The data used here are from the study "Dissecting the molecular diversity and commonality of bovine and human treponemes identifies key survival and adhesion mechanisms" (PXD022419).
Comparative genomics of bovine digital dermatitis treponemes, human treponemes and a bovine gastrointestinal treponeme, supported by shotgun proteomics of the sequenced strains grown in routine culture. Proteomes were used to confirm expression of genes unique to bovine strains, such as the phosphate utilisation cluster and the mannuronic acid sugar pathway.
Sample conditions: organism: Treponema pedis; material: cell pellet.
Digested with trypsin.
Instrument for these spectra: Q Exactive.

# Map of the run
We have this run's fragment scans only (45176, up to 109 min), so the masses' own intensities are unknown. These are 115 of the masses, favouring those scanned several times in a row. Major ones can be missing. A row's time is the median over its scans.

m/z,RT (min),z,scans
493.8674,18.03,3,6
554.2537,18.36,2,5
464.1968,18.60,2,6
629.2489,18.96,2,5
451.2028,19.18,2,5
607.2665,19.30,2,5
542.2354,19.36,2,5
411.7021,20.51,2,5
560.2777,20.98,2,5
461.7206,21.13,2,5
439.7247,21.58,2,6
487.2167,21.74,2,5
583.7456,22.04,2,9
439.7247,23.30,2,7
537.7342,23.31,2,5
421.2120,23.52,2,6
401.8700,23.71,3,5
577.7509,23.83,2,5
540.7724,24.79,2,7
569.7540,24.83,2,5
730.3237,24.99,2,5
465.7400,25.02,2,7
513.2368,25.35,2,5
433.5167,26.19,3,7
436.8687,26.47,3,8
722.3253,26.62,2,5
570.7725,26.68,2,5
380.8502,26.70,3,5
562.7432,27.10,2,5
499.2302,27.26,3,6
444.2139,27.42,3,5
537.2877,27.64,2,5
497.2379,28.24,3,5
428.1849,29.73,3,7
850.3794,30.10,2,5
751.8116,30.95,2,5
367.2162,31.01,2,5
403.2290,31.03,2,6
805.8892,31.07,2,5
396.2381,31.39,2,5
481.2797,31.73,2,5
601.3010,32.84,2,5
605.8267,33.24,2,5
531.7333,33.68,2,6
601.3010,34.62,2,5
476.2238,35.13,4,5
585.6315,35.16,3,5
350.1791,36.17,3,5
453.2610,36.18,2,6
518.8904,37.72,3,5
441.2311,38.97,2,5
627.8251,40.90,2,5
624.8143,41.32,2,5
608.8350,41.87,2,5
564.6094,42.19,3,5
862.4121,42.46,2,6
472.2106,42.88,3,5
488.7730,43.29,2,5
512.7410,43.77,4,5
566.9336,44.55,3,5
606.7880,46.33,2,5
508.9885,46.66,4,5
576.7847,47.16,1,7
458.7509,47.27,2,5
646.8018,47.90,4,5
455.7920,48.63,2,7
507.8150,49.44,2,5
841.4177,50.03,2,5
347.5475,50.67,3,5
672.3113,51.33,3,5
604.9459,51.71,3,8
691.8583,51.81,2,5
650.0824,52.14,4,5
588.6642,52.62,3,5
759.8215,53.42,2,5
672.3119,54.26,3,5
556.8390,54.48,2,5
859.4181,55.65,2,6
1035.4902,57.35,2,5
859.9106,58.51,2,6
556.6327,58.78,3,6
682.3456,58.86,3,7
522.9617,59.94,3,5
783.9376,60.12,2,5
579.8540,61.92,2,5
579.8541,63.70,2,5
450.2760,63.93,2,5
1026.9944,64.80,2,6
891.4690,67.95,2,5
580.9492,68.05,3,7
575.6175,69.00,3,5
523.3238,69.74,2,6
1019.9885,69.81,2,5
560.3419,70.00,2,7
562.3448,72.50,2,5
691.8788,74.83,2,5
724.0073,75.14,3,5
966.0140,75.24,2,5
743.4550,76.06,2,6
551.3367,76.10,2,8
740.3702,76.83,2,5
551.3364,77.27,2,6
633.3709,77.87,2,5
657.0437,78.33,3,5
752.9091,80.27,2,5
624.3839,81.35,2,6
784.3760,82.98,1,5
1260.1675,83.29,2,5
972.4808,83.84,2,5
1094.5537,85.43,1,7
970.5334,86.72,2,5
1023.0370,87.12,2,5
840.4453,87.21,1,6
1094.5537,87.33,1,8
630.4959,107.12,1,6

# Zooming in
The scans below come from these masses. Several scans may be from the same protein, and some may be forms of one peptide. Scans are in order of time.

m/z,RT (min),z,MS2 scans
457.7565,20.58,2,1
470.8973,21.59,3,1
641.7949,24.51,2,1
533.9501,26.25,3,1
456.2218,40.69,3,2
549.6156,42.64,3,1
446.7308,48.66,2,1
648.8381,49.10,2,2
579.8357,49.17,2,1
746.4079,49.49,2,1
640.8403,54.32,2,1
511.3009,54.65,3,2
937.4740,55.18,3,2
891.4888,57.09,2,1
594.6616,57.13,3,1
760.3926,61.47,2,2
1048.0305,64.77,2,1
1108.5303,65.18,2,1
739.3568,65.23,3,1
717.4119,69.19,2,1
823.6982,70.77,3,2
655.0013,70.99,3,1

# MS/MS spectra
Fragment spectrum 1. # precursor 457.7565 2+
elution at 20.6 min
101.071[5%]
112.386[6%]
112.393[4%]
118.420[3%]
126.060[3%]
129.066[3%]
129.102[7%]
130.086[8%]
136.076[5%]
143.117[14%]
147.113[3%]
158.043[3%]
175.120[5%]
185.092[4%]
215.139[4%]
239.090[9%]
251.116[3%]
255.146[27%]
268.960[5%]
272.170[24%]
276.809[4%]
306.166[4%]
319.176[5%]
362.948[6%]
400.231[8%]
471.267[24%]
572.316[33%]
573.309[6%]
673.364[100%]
Hits:
1. AGITTAQPR, probability 99%
Explained peaks:
mz,ion
101.071,a2
129.066,b2
175.120,y1
215.139,internal IT
255.146,y2-NH3
272.170,y2
400.231,y3
471.267,y4
572.316,y5
673.364,y6

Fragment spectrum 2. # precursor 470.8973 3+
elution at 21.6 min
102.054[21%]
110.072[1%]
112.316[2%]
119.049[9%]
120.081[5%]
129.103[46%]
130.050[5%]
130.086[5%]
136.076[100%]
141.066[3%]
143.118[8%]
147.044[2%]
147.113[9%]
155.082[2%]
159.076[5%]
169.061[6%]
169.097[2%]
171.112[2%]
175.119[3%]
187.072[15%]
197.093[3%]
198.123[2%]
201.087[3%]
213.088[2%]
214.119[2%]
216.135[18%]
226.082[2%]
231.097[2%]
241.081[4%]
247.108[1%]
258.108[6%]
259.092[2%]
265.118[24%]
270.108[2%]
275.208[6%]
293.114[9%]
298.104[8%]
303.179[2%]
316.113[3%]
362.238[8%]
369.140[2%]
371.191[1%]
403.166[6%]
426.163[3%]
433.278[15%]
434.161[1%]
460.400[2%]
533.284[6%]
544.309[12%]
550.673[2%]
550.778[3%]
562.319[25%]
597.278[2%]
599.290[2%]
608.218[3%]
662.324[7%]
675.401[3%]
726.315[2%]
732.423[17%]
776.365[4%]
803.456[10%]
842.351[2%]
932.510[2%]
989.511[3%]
Hits:
1. YEEGEAGIEASKK, probability 99%
Explained peaks:
mz,ion
102.054,immonium E
129.103,y1-H2O
130.086,y1-NH3
136.076,immonium Y
141.066,internal AS-H2O
143.118,internal GI-CO
147.113,y1
159.076,internal AS
169.061,internal EG-H2O
171.112,internal GI
187.072,internal EG
198.123,internal SK-H2O
201.087,internal EA
216.135,internal SK
231.097,internal EE-CO
241.081,internal EE-H2O
258.108,internal GEA
259.092,internal EE
265.118,a2
275.208,y2
293.114,b2
298.104,internal EEG-H2O
316.113,internal EEG
362.238,y3
371.191,internal EAGI
433.278,y4
544.309,y5-H2O
550.778,y11-H2O++
562.319,y5
608.218,b5
675.401,y6
732.423,y7
803.456,y8
932.510,y9
989.511,y10

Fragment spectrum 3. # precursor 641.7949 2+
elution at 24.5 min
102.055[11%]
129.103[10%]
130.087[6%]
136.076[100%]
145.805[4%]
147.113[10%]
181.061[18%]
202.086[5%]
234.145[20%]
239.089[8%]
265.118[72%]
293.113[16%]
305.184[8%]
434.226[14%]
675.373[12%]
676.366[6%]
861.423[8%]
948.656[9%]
Compared with scan 2, the neutral mass is about 128.09 Da lighter. The peaks in common include that scan's b2 and y1. Shifted by that mass: scan 2's y3 to 234.145 (y2 here), y4 to 305.184 (y3 here), y5 to 434.226 (y4 here), y8 to 675.373 (y7 here), y10 to 861.423 (y9 here).
Hits:
1. YEEGEAGIEASK, probability 99%
Explained peaks:
mz,ion
102.055,immonium E
129.103,y1-H2O
130.087,y1-NH3
136.076,immonium Y
147.113,y1
234.145,y2
265.118,a2
293.113,b2
305.184,y3
434.226,y4
675.373,y7
861.423,y9

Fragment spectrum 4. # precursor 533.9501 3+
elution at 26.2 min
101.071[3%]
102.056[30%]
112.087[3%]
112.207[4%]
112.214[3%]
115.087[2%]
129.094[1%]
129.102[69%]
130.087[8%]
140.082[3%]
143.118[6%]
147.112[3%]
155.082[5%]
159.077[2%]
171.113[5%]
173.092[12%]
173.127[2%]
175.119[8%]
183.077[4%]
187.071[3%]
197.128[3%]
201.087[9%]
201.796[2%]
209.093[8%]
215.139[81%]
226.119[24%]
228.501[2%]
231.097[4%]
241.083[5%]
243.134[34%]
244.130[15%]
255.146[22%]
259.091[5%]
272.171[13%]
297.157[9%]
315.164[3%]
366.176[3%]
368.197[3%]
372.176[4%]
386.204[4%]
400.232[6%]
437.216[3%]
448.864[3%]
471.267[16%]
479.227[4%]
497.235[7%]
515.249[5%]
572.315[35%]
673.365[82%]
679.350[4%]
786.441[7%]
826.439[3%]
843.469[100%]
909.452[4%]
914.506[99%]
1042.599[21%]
Against scan 1, this peptide measures about 685.33 Da heavier. Recurring here: that scan's y1, y2, y3, y4, y5 and y6.
Hits:
1. LEEADKAGITTAQPR, probability 99%
Explained peaks:
mz,ion
101.071,immonium Q
102.056,immonium E
112.087,immonium R-NH3
143.118,internal GI-CO
155.082,internal TA-H2O
159.077,internal AD-CO
171.113,internal GI
173.092,internal TA
175.119,y1
183.077,internal EA-H2O
187.071,internal AD
201.087,internal EA
215.139,a2
226.119,internal QP
231.097,internal EE-CO
241.083,internal EE-H2O
243.134,b2
244.130,internal DK
255.146,y2-NH3
259.091,internal EE
272.171,y2
297.157,internal AQP
315.164,internal ADK
372.176,b3
386.204,internal ADKA
400.232,y3
471.267,y4
572.315,y5
673.365,y6
786.441,y7
826.439,y8-NH3
843.469,y8
914.506,y9
1042.599,y10

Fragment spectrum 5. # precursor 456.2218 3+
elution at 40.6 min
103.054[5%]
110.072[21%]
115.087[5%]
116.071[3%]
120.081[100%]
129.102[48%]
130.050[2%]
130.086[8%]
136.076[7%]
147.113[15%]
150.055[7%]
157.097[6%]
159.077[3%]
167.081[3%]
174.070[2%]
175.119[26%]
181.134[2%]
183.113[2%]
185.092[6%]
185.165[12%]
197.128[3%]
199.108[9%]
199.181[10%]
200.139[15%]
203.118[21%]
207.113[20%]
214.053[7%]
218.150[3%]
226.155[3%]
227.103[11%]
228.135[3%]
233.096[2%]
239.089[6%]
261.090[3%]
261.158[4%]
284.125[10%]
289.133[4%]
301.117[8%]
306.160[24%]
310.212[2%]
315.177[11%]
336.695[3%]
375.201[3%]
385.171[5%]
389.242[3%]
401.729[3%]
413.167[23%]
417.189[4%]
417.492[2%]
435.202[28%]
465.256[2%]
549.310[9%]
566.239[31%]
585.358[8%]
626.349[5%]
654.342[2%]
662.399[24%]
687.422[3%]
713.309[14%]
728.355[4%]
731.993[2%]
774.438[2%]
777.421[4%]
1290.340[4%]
Hits:
1. KIPEGEFMEMR, probability 99%
Explained peaks:
mz,ion
120.081,immonium F
175.119,y1
284.125,internal PEG
289.133,y2-NH3
306.160,y2
413.167,y6-NH3++
417.189,y3-H2O
435.202,y3
566.239,y4
626.349,a6
654.342,b6
713.309,y5

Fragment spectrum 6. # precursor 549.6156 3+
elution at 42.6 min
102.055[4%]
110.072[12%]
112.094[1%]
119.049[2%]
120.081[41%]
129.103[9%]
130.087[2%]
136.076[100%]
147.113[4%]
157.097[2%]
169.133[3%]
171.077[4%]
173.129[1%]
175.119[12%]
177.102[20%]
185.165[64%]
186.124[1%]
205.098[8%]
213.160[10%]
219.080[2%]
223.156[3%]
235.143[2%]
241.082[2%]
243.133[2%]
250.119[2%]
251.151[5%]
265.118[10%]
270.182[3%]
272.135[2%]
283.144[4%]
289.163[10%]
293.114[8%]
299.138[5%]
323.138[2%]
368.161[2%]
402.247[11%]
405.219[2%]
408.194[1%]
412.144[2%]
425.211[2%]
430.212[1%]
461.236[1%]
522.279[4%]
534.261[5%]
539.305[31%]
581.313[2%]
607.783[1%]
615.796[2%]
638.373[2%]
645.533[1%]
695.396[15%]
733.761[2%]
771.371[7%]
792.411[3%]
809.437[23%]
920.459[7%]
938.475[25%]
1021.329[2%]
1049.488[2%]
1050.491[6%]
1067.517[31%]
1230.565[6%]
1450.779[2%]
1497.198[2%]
Hits:
1. LVGFYEENGVHLNR, probability 99%
Explained peaks:
mz,ion
102.055,immonium E
110.072,immonium H
120.081,immonium F
129.103,internal VG-CO
136.076,immonium Y
157.097,internal VG
175.119,y1
177.102,internal GF-CO
185.165,a2
205.098,internal GF
213.160,b2
223.156,internal HL-CO
251.151,internal HL
265.118,internal YE-CO
270.182,b3
272.135,y2-NH3
289.163,y2
293.114,internal YE
368.161,internal GFY
402.247,y3
405.219,y7++
461.236,y8-NH3++
522.279,y4-NH3
534.261,y9++
539.305,y4
615.796,y10++
638.373,y5
695.396,y6
792.411,y7-NH3
809.437,y7
920.459,y8-H2O
938.475,y8
1050.491,y9-NH3
1067.517,y9

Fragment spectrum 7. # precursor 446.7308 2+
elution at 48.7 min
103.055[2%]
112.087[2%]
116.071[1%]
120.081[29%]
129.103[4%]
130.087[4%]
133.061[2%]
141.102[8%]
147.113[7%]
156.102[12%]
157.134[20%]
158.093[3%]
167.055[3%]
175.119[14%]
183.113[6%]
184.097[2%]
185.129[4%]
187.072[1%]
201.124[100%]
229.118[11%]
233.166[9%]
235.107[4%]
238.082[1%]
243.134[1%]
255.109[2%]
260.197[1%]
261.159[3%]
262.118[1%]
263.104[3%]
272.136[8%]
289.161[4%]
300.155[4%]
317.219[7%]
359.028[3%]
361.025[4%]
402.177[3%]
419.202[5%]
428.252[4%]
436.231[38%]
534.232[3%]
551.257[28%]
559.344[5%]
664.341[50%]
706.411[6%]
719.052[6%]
Hits:
1. DILDFNR, probability 99%
Explained peaks:
mz,ion
112.087,immonium R-NH3
120.081,immonium F
158.093,y1-NH3
175.119,y1
201.124,a2
229.118,b2
235.107,internal DF-CO
262.118,internal FN
263.104,internal DF
272.136,y2-NH3
289.161,y2
419.202,y3-NH3
436.231,y3
534.232,y4-NH3
551.257,y4
664.341,y5

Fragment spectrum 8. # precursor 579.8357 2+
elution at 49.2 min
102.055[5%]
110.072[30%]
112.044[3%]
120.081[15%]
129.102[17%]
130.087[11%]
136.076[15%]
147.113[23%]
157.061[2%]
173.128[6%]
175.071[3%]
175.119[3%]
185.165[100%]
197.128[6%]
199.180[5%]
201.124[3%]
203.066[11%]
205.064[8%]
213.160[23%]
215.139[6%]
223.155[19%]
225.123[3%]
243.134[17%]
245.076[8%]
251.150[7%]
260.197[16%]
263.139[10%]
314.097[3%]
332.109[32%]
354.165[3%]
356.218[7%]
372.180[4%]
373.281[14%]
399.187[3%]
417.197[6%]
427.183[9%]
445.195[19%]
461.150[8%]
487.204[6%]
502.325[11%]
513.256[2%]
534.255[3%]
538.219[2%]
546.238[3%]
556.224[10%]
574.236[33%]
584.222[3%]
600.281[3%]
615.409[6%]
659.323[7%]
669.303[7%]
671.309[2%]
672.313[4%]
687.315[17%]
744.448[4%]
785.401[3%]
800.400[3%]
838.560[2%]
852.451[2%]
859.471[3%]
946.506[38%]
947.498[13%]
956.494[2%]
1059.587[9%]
Hits:
1. VLSDEIELIK, probability 99%
Explained peaks:
mz,ion
102.055,immonium E
129.102,y1-H2O
130.087,y1-NH3
147.113,y1
185.165,a2
213.160,b2
260.197,y2
314.097,internal SDE-H2O
332.109,internal SDE
356.218,internal IEL
373.281,y3
445.195,internal LSDE
487.204,internal DEIE
502.325,y4
615.409,y5
744.448,y6
859.471,y7
946.506,y8
1059.587,y9

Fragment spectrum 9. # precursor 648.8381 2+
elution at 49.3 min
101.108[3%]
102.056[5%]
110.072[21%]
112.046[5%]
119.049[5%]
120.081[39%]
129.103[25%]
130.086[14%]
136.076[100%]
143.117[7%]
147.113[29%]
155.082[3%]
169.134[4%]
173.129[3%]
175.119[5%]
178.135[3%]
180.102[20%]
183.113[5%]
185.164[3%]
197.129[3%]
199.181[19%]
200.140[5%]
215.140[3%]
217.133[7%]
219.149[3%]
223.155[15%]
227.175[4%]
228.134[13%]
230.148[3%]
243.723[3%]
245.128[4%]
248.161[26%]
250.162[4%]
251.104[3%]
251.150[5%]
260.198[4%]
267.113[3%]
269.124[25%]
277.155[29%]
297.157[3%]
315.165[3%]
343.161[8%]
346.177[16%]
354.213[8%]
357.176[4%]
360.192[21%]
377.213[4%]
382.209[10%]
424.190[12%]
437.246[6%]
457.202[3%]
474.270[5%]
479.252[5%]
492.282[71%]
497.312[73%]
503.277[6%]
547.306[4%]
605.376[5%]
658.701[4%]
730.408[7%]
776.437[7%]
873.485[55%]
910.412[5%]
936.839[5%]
Hits:
1. YLM(ox)PGNLPFTK, probability 99%
Explained peaks:
mz,ion
101.108,immonium K
120.081,immonium F
129.103,y1-H2O
130.086,y1-NH3
136.076,immonium Y
147.113,y1
155.082,internal PG
200.140,internal NL-CO
217.133,internal PF-CO
228.134,internal NL
230.148,y2-H2O
245.128,internal PF
248.161,y2
269.124,internal PGN
277.155,b2
346.177,internal PFT
360.192,b3-CH4SO
382.209,internal PGNL
424.190,b3
437.246,y8++
474.270,y4-H2O
492.282,y4
776.437,y7
873.485,y8

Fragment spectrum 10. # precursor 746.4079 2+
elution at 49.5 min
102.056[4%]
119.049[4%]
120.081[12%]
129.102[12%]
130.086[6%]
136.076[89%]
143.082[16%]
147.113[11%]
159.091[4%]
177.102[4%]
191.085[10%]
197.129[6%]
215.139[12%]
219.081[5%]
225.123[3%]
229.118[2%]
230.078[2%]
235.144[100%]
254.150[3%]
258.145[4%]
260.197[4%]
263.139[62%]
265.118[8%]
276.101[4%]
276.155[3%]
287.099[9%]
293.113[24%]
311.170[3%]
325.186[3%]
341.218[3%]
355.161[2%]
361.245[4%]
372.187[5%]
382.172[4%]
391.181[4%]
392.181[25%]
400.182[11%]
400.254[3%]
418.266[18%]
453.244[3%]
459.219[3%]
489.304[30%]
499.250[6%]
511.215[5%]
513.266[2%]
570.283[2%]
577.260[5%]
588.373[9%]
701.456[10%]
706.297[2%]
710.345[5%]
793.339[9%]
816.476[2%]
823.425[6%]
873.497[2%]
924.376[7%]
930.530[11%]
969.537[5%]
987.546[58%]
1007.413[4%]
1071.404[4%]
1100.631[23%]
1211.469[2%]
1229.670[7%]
Hits:
1. VYEIGGGDLVAGTIK, probability 99%
Explained peaks:
mz,ion
102.056,immonium E
129.102,y1-H2O
130.086,y1-NH3
136.076,immonium Y
147.113,y1
197.129,internal TI-H2O
215.139,internal TI
229.118,internal DL
230.078,internal GGD
235.144,a2
260.197,y2
263.139,b2
265.118,internal YE-CO
287.099,internal GGGD
293.113,internal YE
341.218,internal LVAG
361.245,y3
392.181,b3
400.254,y4-H2O
418.266,y4
489.304,y5
588.373,y6
701.456,y7
816.476,y8
873.497,y9
930.530,y10
969.537,y11-H2O
987.546,y11
1100.631,y12
1229.670,y13
Probable co-eluting peptide: SMGFM(ox)MSEWDEK (2+, m/z 747.29): b2 219.081, b3 276.101, y2 276.155, y3 391.181, y4 577.260, y6 793.339, y7 924.376

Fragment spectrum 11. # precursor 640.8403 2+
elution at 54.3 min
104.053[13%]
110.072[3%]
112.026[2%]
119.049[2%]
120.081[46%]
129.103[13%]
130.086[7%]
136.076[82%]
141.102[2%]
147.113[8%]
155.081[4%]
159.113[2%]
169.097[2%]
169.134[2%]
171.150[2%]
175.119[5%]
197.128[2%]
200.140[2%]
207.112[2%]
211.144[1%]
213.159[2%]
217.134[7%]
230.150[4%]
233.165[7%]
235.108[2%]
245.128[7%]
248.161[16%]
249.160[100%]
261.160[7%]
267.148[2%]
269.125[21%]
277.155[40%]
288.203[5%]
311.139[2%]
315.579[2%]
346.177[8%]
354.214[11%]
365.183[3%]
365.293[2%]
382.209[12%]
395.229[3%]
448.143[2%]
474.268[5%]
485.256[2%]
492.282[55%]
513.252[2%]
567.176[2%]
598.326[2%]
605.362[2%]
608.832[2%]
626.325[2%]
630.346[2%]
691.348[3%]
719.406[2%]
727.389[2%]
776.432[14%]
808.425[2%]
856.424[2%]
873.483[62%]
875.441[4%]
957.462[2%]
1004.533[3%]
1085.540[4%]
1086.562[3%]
Relative to scan 9, this peptide measures about 16.00 Da lighter. The peaks in common include that scan's b2, y1, y2, y4, y7 and y8.
Hits:
1. YLMPGNLPFTK, probability 99%
Explained peaks:
mz,ion
104.053,immonium M
120.081,immonium F
129.103,y1-H2O
130.086,y1-NH3
136.076,immonium Y
147.113,y1
155.081,internal PG
211.144,internal LP
217.134,internal PF-CO
230.150,y2-H2O
245.128,internal PF
248.161,y2
249.160,a2
269.125,internal PGN
277.155,b2
346.177,internal PFT
382.209,internal PGNL
395.229,y3
474.268,y4-H2O
492.282,y4
605.362,y5
719.406,y6
776.432,y7
873.483,y8
1004.533,y9

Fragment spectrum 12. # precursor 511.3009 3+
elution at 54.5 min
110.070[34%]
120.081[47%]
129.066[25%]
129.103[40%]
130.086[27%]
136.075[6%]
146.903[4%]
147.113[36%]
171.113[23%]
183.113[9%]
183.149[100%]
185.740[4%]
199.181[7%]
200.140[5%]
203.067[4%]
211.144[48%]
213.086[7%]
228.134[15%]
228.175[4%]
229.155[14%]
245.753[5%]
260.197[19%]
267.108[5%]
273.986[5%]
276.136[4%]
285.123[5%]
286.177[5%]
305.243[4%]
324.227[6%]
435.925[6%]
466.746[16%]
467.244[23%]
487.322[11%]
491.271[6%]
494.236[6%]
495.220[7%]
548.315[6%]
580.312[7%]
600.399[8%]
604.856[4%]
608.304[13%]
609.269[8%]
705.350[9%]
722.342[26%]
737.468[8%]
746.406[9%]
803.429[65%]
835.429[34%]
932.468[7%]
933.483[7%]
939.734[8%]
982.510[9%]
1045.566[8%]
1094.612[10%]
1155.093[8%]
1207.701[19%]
Hits:
1. AGVPLLDEHINLLK, probability 99%
Explained peaks:
mz,ion
110.070,immonium H
129.066,b2
129.103,y1-H2O
130.086,y1-NH3
147.113,y1
200.140,a3
228.134,b3
260.197,y2
324.227,internal PLL
466.746,b9++
487.322,y4
491.271,y8++
494.236,internal EHIN
495.220,internal LDEH
580.312,b11++
600.399,y5
737.468,y6
932.468,b9
1045.566,b10
1094.612,y9
1207.701,y10

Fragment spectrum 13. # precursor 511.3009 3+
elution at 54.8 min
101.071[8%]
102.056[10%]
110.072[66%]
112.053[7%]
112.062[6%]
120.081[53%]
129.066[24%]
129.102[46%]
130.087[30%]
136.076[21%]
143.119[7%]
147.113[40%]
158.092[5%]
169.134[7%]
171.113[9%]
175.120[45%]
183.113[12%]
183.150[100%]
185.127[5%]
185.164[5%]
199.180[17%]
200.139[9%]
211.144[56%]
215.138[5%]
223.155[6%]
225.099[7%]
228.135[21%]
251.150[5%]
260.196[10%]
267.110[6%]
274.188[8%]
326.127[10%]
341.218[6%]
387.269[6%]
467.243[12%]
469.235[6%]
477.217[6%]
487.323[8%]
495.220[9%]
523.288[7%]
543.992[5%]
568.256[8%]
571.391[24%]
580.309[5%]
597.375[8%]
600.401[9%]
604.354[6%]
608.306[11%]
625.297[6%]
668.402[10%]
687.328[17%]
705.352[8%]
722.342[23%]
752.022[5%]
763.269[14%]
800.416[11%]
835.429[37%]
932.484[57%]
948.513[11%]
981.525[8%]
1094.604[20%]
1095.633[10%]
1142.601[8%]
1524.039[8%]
Same precursor as scan 12 and at about the same time. Shared peaks include scan 12's b2, b3, b9, b11++, y1, y2, y4 and y5.
Hits:
1. AGVPLLDEHINLLK, probability 99%
Explained peaks:
mz,ion
101.071,a2
102.056,immonium E
110.072,immonium H
129.066,b2
129.102,y1-H2O
130.087,y1-NH3
147.113,y1
200.139,a3
228.135,b3
260.196,y2
341.218,internal INL
487.323,y4
495.220,internal LDEH
523.288,b10++
580.309,b11++
600.401,y5
604.354,y10++
705.352,internal PLLDEH
932.484,b9
981.525,y8

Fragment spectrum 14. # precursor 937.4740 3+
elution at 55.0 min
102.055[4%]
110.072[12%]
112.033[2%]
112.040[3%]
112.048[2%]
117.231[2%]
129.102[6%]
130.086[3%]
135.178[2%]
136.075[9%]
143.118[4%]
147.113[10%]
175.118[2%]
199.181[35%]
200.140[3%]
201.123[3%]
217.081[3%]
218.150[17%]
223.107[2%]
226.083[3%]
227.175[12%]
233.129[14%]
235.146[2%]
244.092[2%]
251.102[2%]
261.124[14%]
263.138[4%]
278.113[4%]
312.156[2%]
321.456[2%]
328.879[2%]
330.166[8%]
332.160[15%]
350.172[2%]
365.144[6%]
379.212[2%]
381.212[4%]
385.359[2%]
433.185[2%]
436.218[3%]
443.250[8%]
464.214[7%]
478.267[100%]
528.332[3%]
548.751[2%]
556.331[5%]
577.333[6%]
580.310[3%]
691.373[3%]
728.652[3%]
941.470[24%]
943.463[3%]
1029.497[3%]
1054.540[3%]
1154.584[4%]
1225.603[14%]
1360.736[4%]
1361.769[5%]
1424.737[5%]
Hits:
1. LLSEIIHAGGYTSNEGGGISYNVPYAK, probability 90%
Explained peaks:
mz,ion
102.055,immonium E
110.072,immonium H
129.102,y1-H2O
130.086,y1-NH3
136.075,immonium Y
147.113,y1
199.181,a2
200.140,y2-H2O
201.123,y2-NH3
217.081,internal SE
218.150,y2
223.107,internal SY-CO
226.083,internal NE-H2O
227.175,b2
233.129,internal PY-CO
244.092,internal NE
251.102,internal SY
261.124,internal PY
278.113,internal YN
312.156,internal LSE-H2O
330.166,internal LSE
332.160,internal PYA
365.144,internal SYN
381.212,y3
443.250,b4
464.214,internal SYNV
478.267,y4
556.331,b5
577.333,y5
691.373,y6
941.470,y8
1054.540,y9
1225.603,y12

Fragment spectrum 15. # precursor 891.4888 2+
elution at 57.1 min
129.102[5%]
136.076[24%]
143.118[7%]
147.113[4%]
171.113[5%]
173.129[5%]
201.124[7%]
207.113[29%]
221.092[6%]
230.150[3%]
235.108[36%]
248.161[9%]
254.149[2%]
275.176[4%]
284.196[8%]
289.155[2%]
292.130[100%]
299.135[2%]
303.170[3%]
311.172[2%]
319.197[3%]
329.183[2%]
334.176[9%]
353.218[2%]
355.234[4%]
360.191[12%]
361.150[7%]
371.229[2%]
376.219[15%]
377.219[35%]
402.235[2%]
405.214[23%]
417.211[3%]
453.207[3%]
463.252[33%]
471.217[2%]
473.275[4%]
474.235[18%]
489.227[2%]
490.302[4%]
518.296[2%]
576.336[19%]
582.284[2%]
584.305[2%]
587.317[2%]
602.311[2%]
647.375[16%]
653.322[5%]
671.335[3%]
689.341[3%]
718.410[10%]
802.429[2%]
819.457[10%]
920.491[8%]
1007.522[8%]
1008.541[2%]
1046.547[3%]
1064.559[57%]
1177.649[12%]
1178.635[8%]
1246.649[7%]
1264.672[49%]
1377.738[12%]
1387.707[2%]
Hits:
1. AYGLISLGSTTAALSGATK, probability 99%
Explained peaks:
mz,ion
129.102,y1-H2O
136.076,immonium Y
143.118,internal GL-CO
147.113,y1
171.113,internal GL
173.129,internal IS-CO
201.124,internal IS
207.113,a2
221.092,internal YG
230.150,y2-H2O
235.108,b2
248.161,y2
284.196,internal GLI
292.130,b3
319.197,y3
329.183,internal ALSG
334.176,internal YGL
371.229,internal GLIS
376.219,y4
377.219,a4
405.214,b4
463.252,y5
490.302,a5
518.296,b5
576.336,y6
587.317,b6-H2O
647.375,y7
718.410,b7
802.429,y9-NH3
819.457,y9
920.491,y10
1007.522,y11
1046.547,b11-H2O
1064.559,b11
1177.649,y13
1246.649,y14-H2O
1264.672,y14
1377.738,y15

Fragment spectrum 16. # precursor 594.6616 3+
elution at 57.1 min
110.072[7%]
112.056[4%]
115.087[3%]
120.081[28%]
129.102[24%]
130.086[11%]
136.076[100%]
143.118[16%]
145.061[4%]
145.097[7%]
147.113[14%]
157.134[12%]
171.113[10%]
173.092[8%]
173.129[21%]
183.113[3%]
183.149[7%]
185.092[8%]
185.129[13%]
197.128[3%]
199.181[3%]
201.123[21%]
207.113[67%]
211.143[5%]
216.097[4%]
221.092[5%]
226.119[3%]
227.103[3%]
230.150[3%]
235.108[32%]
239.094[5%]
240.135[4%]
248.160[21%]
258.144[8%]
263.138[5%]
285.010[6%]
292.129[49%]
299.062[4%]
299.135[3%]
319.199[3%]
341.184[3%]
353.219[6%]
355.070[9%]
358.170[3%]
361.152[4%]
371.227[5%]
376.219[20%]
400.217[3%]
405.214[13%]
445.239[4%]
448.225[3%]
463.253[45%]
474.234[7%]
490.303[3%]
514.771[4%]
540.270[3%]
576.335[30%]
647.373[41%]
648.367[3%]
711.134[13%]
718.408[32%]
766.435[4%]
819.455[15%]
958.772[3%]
Same neutral mass as scan 15, in a different charge state and at about the same time. Recurring here: scan 15's y1, y2, y3, y4, y5, y6, y7 and y9.
Hits:
1. AYGLISLGSTTAALSGATK, probability 99%
Explained peaks:
mz,ion
129.102,y1-H2O
130.086,y1-NH3
136.076,immonium Y
143.118,internal GL-CO
145.061,internal GS
145.097,internal TA-CO
147.113,y1
157.134,internal AL-CO
171.113,internal GL
173.092,internal TA
173.129,internal IS-CO
183.113,internal IS-H2O
185.129,internal AL
201.123,internal IS
207.113,a2
216.097,internal SGA
221.092,internal YG
230.150,y2-H2O
235.108,b2
240.135,internal SLG-H2O
248.160,y2
258.144,internal SLG
292.129,b3
319.199,y3
371.227,internal GLIS
376.219,y4
405.214,b4
445.239,y5-H2O
463.253,y5
576.335,y6
647.373,y7
718.408,b7
819.455,y9

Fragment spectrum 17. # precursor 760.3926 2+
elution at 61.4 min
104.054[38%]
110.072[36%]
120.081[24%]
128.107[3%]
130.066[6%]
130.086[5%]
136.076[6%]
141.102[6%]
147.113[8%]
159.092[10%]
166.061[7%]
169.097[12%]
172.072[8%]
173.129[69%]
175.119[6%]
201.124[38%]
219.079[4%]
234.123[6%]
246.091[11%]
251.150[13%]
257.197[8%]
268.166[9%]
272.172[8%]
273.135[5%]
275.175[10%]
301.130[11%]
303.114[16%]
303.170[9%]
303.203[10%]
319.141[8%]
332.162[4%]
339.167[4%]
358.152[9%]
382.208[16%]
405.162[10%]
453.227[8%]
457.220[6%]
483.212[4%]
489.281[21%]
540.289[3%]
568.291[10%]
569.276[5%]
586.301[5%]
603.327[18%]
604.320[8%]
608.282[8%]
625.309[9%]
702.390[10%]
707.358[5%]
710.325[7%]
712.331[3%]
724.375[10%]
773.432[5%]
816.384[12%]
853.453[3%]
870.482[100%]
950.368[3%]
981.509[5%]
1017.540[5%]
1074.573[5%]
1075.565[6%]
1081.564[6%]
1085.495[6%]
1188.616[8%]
Hits:
1. SLMNGFPAVNWGVK, probability 99%
Explained peaks:
mz,ion
104.054,immonium M
120.081,immonium F
130.086,y1-NH3
141.102,internal PA-CO
147.113,y1
159.092,immonium W
169.097,internal PA
172.072,internal NG
173.129,a2
201.124,b2
246.091,internal MN
268.166,internal PAV
273.135,internal NW-CO
301.130,internal NW
303.114,internal MNG
303.203,y3
319.141,internal NGF
332.162,b3
358.152,internal NWG
382.208,internal PAVN
457.220,internal VNWG
489.281,y4
568.291,internal PAVNW
586.301,y5-NH3
603.327,y5
625.309,internal PAVNWG
702.390,y6
773.432,y7
853.453,y8-NH3
870.482,y8
1017.540,y9
1074.573,y10
1188.616,y11

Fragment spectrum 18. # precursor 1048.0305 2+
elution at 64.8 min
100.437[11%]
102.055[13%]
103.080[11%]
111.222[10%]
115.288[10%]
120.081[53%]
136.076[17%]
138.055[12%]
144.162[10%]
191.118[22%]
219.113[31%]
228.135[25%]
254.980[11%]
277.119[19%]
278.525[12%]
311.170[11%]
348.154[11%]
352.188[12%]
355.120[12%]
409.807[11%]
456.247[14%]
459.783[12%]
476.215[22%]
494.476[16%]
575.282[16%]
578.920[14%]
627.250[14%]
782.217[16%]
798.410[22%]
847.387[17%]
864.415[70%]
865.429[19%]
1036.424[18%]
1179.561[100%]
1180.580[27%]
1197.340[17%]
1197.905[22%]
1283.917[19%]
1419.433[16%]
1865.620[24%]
Hits:
1. AFEAGVIDIPFAPSQYNAGK, probability 90%
Explained peaks:
mz,ion
102.055,immonium E
120.081,immonium F
136.076,immonium Y
191.118,a2
219.113,b2
228.135,internal AGV
277.119,internal FE
348.154,b3
476.215,b5
575.282,b6
847.387,y8-NH3
864.415,y8
1179.561,y11

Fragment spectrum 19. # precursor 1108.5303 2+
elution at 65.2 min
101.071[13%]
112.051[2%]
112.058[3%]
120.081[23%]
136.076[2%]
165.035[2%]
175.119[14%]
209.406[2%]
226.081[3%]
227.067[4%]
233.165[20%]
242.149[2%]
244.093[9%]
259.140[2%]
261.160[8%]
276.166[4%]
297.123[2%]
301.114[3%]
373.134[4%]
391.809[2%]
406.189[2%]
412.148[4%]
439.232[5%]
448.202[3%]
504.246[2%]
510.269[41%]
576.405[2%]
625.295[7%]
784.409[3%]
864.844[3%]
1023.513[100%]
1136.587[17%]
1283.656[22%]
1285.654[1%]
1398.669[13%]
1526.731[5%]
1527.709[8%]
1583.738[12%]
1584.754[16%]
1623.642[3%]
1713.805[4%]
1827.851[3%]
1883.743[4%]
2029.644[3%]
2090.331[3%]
Hits:
1. FLQDEGGADFLPSTIDAYTR, probability 99%
Explained peaks:
mz,ion
101.071,immonium Q
120.081,immonium F
136.076,immonium Y
175.119,y1
233.165,a2
242.149,internal LQ
244.093,internal QD
259.140,y2-NH3
261.160,b2
276.166,y2
301.114,internal GGAD
373.134,internal QDE
439.232,y3
504.246,b4
510.269,y4
625.295,y5
1023.513,y9
1136.587,y10
1283.656,y11
1398.669,y12
1526.731,y14
1827.851,y17

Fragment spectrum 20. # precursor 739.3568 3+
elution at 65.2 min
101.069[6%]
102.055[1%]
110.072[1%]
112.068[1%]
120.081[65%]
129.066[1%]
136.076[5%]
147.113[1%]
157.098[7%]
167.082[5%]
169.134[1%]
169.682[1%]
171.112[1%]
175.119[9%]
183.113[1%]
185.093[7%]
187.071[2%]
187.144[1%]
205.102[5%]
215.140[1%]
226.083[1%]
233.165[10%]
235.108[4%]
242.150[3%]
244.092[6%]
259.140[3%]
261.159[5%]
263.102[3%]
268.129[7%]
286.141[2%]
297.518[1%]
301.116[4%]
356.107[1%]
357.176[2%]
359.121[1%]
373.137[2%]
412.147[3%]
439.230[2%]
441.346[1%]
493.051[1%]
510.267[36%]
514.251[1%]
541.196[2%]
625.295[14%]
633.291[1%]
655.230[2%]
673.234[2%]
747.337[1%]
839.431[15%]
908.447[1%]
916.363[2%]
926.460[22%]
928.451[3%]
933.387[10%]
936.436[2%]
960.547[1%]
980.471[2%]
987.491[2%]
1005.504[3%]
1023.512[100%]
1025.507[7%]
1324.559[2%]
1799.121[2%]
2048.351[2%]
Same neutral mass as scan 19, in a different charge state and at about the same time. Shared peaks include that scan's b2, y1, y3, y4, y5 and y9.
Hits:
1. FLQDEGGADFLPSTIDAYTR, probability 99%
Explained peaks:
mz,ion
102.055,immonium E
120.081,immonium F
129.066,internal GA
136.076,immonium Y
157.098,internal PS-CO
167.082,internal PS-H2O
175.119,y1
185.093,internal PS
187.071,internal EG
187.144,internal TI-CO
215.140,internal TI
233.165,a2
235.108,internal AY
242.150,internal LQ
244.092,internal QD
259.140,y2-NH3
261.159,b2
263.102,internal DF
268.129,internal PST-H2O
286.141,internal PST
301.116,internal GGAD
357.176,internal LQD
359.121,internal DEGG
373.137,internal QDE
439.230,y3
510.267,y4
514.251,internal PSTID
625.295,y5
633.291,b5
747.337,b7
839.431,y7
908.447,y8-H2O
916.363,b9-NH3
926.460,y8
1005.504,y9-H2O
1023.512,y9

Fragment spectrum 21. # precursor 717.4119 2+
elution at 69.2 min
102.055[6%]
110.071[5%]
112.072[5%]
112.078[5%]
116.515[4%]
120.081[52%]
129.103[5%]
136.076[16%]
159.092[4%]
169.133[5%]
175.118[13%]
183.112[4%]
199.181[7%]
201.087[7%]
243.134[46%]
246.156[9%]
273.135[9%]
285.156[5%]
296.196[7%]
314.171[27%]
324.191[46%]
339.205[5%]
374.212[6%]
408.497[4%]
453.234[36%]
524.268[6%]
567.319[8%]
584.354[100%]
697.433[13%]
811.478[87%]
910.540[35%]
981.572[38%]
Hits:
1. (pyro)-QVLEAVNLPLQAR, probability 99%
Explained peaks:
mz,ion
102.055,immonium E
175.118,y1
183.112,a2
201.087,internal EA
243.134,internal LE
246.156,y2
285.156,internal AVN
296.196,a3
314.171,internal LEA
324.191,b3
374.212,y3
453.234,b4
524.268,b5
567.319,y5-NH3
584.354,y5
697.433,y6
811.478,y7
910.540,y8
981.572,y9

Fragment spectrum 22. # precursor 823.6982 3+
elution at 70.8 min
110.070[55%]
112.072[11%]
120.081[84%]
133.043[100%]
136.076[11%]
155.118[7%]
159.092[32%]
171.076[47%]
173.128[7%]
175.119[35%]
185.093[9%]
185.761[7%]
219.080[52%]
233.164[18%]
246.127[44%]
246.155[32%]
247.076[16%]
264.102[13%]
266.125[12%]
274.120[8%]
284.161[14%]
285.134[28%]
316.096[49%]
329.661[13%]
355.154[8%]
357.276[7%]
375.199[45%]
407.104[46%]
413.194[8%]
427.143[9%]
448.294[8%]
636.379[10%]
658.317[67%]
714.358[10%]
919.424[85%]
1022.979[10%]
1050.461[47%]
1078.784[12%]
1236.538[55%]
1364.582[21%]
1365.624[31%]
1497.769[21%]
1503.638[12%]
Hits:
1. DMC(cam)ITTVFHQWMGGFPADEAR, probability 99%
Explained peaks:
mz,ion
110.070,immonium H
120.081,immonium F
133.043,immonium C(cam)
159.092,immonium W
175.119,y1
219.080,a2
246.127,internal C(cam)I-CO
246.155,y2
247.076,b2
266.125,internal HQ
274.120,internal C(cam)I
285.134,internal FH
329.661,y6++
375.199,y3
407.104,b3
413.194,internal FHQ
658.317,y6
919.424,y9
1022.979,y18-H2O++
1050.461,y10
1236.538,y11
1364.582,y12

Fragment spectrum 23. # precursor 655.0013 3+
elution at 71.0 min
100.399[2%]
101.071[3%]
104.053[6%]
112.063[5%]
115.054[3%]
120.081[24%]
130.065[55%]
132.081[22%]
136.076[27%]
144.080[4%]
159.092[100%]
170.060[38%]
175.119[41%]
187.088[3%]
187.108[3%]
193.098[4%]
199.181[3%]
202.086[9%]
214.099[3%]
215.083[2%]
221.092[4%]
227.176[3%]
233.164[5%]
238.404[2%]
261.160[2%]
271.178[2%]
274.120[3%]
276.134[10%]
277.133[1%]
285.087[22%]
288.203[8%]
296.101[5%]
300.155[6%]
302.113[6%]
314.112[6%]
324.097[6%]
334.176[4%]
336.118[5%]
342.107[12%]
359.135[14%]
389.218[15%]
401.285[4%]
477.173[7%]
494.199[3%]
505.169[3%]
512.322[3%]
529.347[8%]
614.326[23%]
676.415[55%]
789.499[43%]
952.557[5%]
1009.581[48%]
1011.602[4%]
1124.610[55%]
Hits: unidentified

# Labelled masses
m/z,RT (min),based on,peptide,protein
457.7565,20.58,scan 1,AGITTAQPR,glmE
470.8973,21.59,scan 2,YEEGEAGIEASKK,glmE
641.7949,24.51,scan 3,YEEGEAGIEASK,glmE
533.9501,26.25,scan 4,LEEADKAGITTAQPR,glmE
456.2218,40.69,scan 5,KIPEGEFMEMR,glmE
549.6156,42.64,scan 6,LVGFYEENGVHLNR,glmE
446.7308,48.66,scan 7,DILDFNR,glmE
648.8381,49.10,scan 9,YLM(ox)PGNLPFTK,glmE
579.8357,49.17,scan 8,VLSDEIELIK,glmE
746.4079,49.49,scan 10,VYEIGGGDLVAGTIK,glmE
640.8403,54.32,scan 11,YLMPGNLPFTK,glmE
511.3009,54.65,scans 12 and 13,AGVPLLDEHINLLK,glmE
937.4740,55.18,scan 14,LLSEIIHAGGYTSNEGGGISYNVPYAK,glmE
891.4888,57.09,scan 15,AYGLISLGSTTAALSGATK,glmE
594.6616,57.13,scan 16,AYGLISLGSTTAALSGATK,glmE
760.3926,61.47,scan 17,SLMNGFPAVNWGVK,glmE
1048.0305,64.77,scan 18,AFEAGVIDIPFAPSQYNAGK,glmE
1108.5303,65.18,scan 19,FLQDEGGADFLPSTIDAYTR,glmE
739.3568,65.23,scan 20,FLQDEGGADFLPSTIDAYTR,glmE
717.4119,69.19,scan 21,(pyro)-QVLEAVNLPLQAR,glmE
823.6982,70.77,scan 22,DMC(cam)ITTVFHQWMGGFPADEAR,glmE
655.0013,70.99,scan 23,unassigned,-

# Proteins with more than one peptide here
- Scans 1, 2, 3, 4, 5, 6, 7, 8, 9, 10, 11, 12, 13, 14, 15, 16, 17, 18, 19, 20, 21 and 22: 18 peptides of Glutamate mutase epsilon subunit (glmE, S6A3L8, Treponema pedis). These scans cover residues 7-17, 52-100, 104-116, 120-133, 137-149, 157-183, 200-213, 283-322, 364-373, 383-417 and 430-447 of its 485 residues.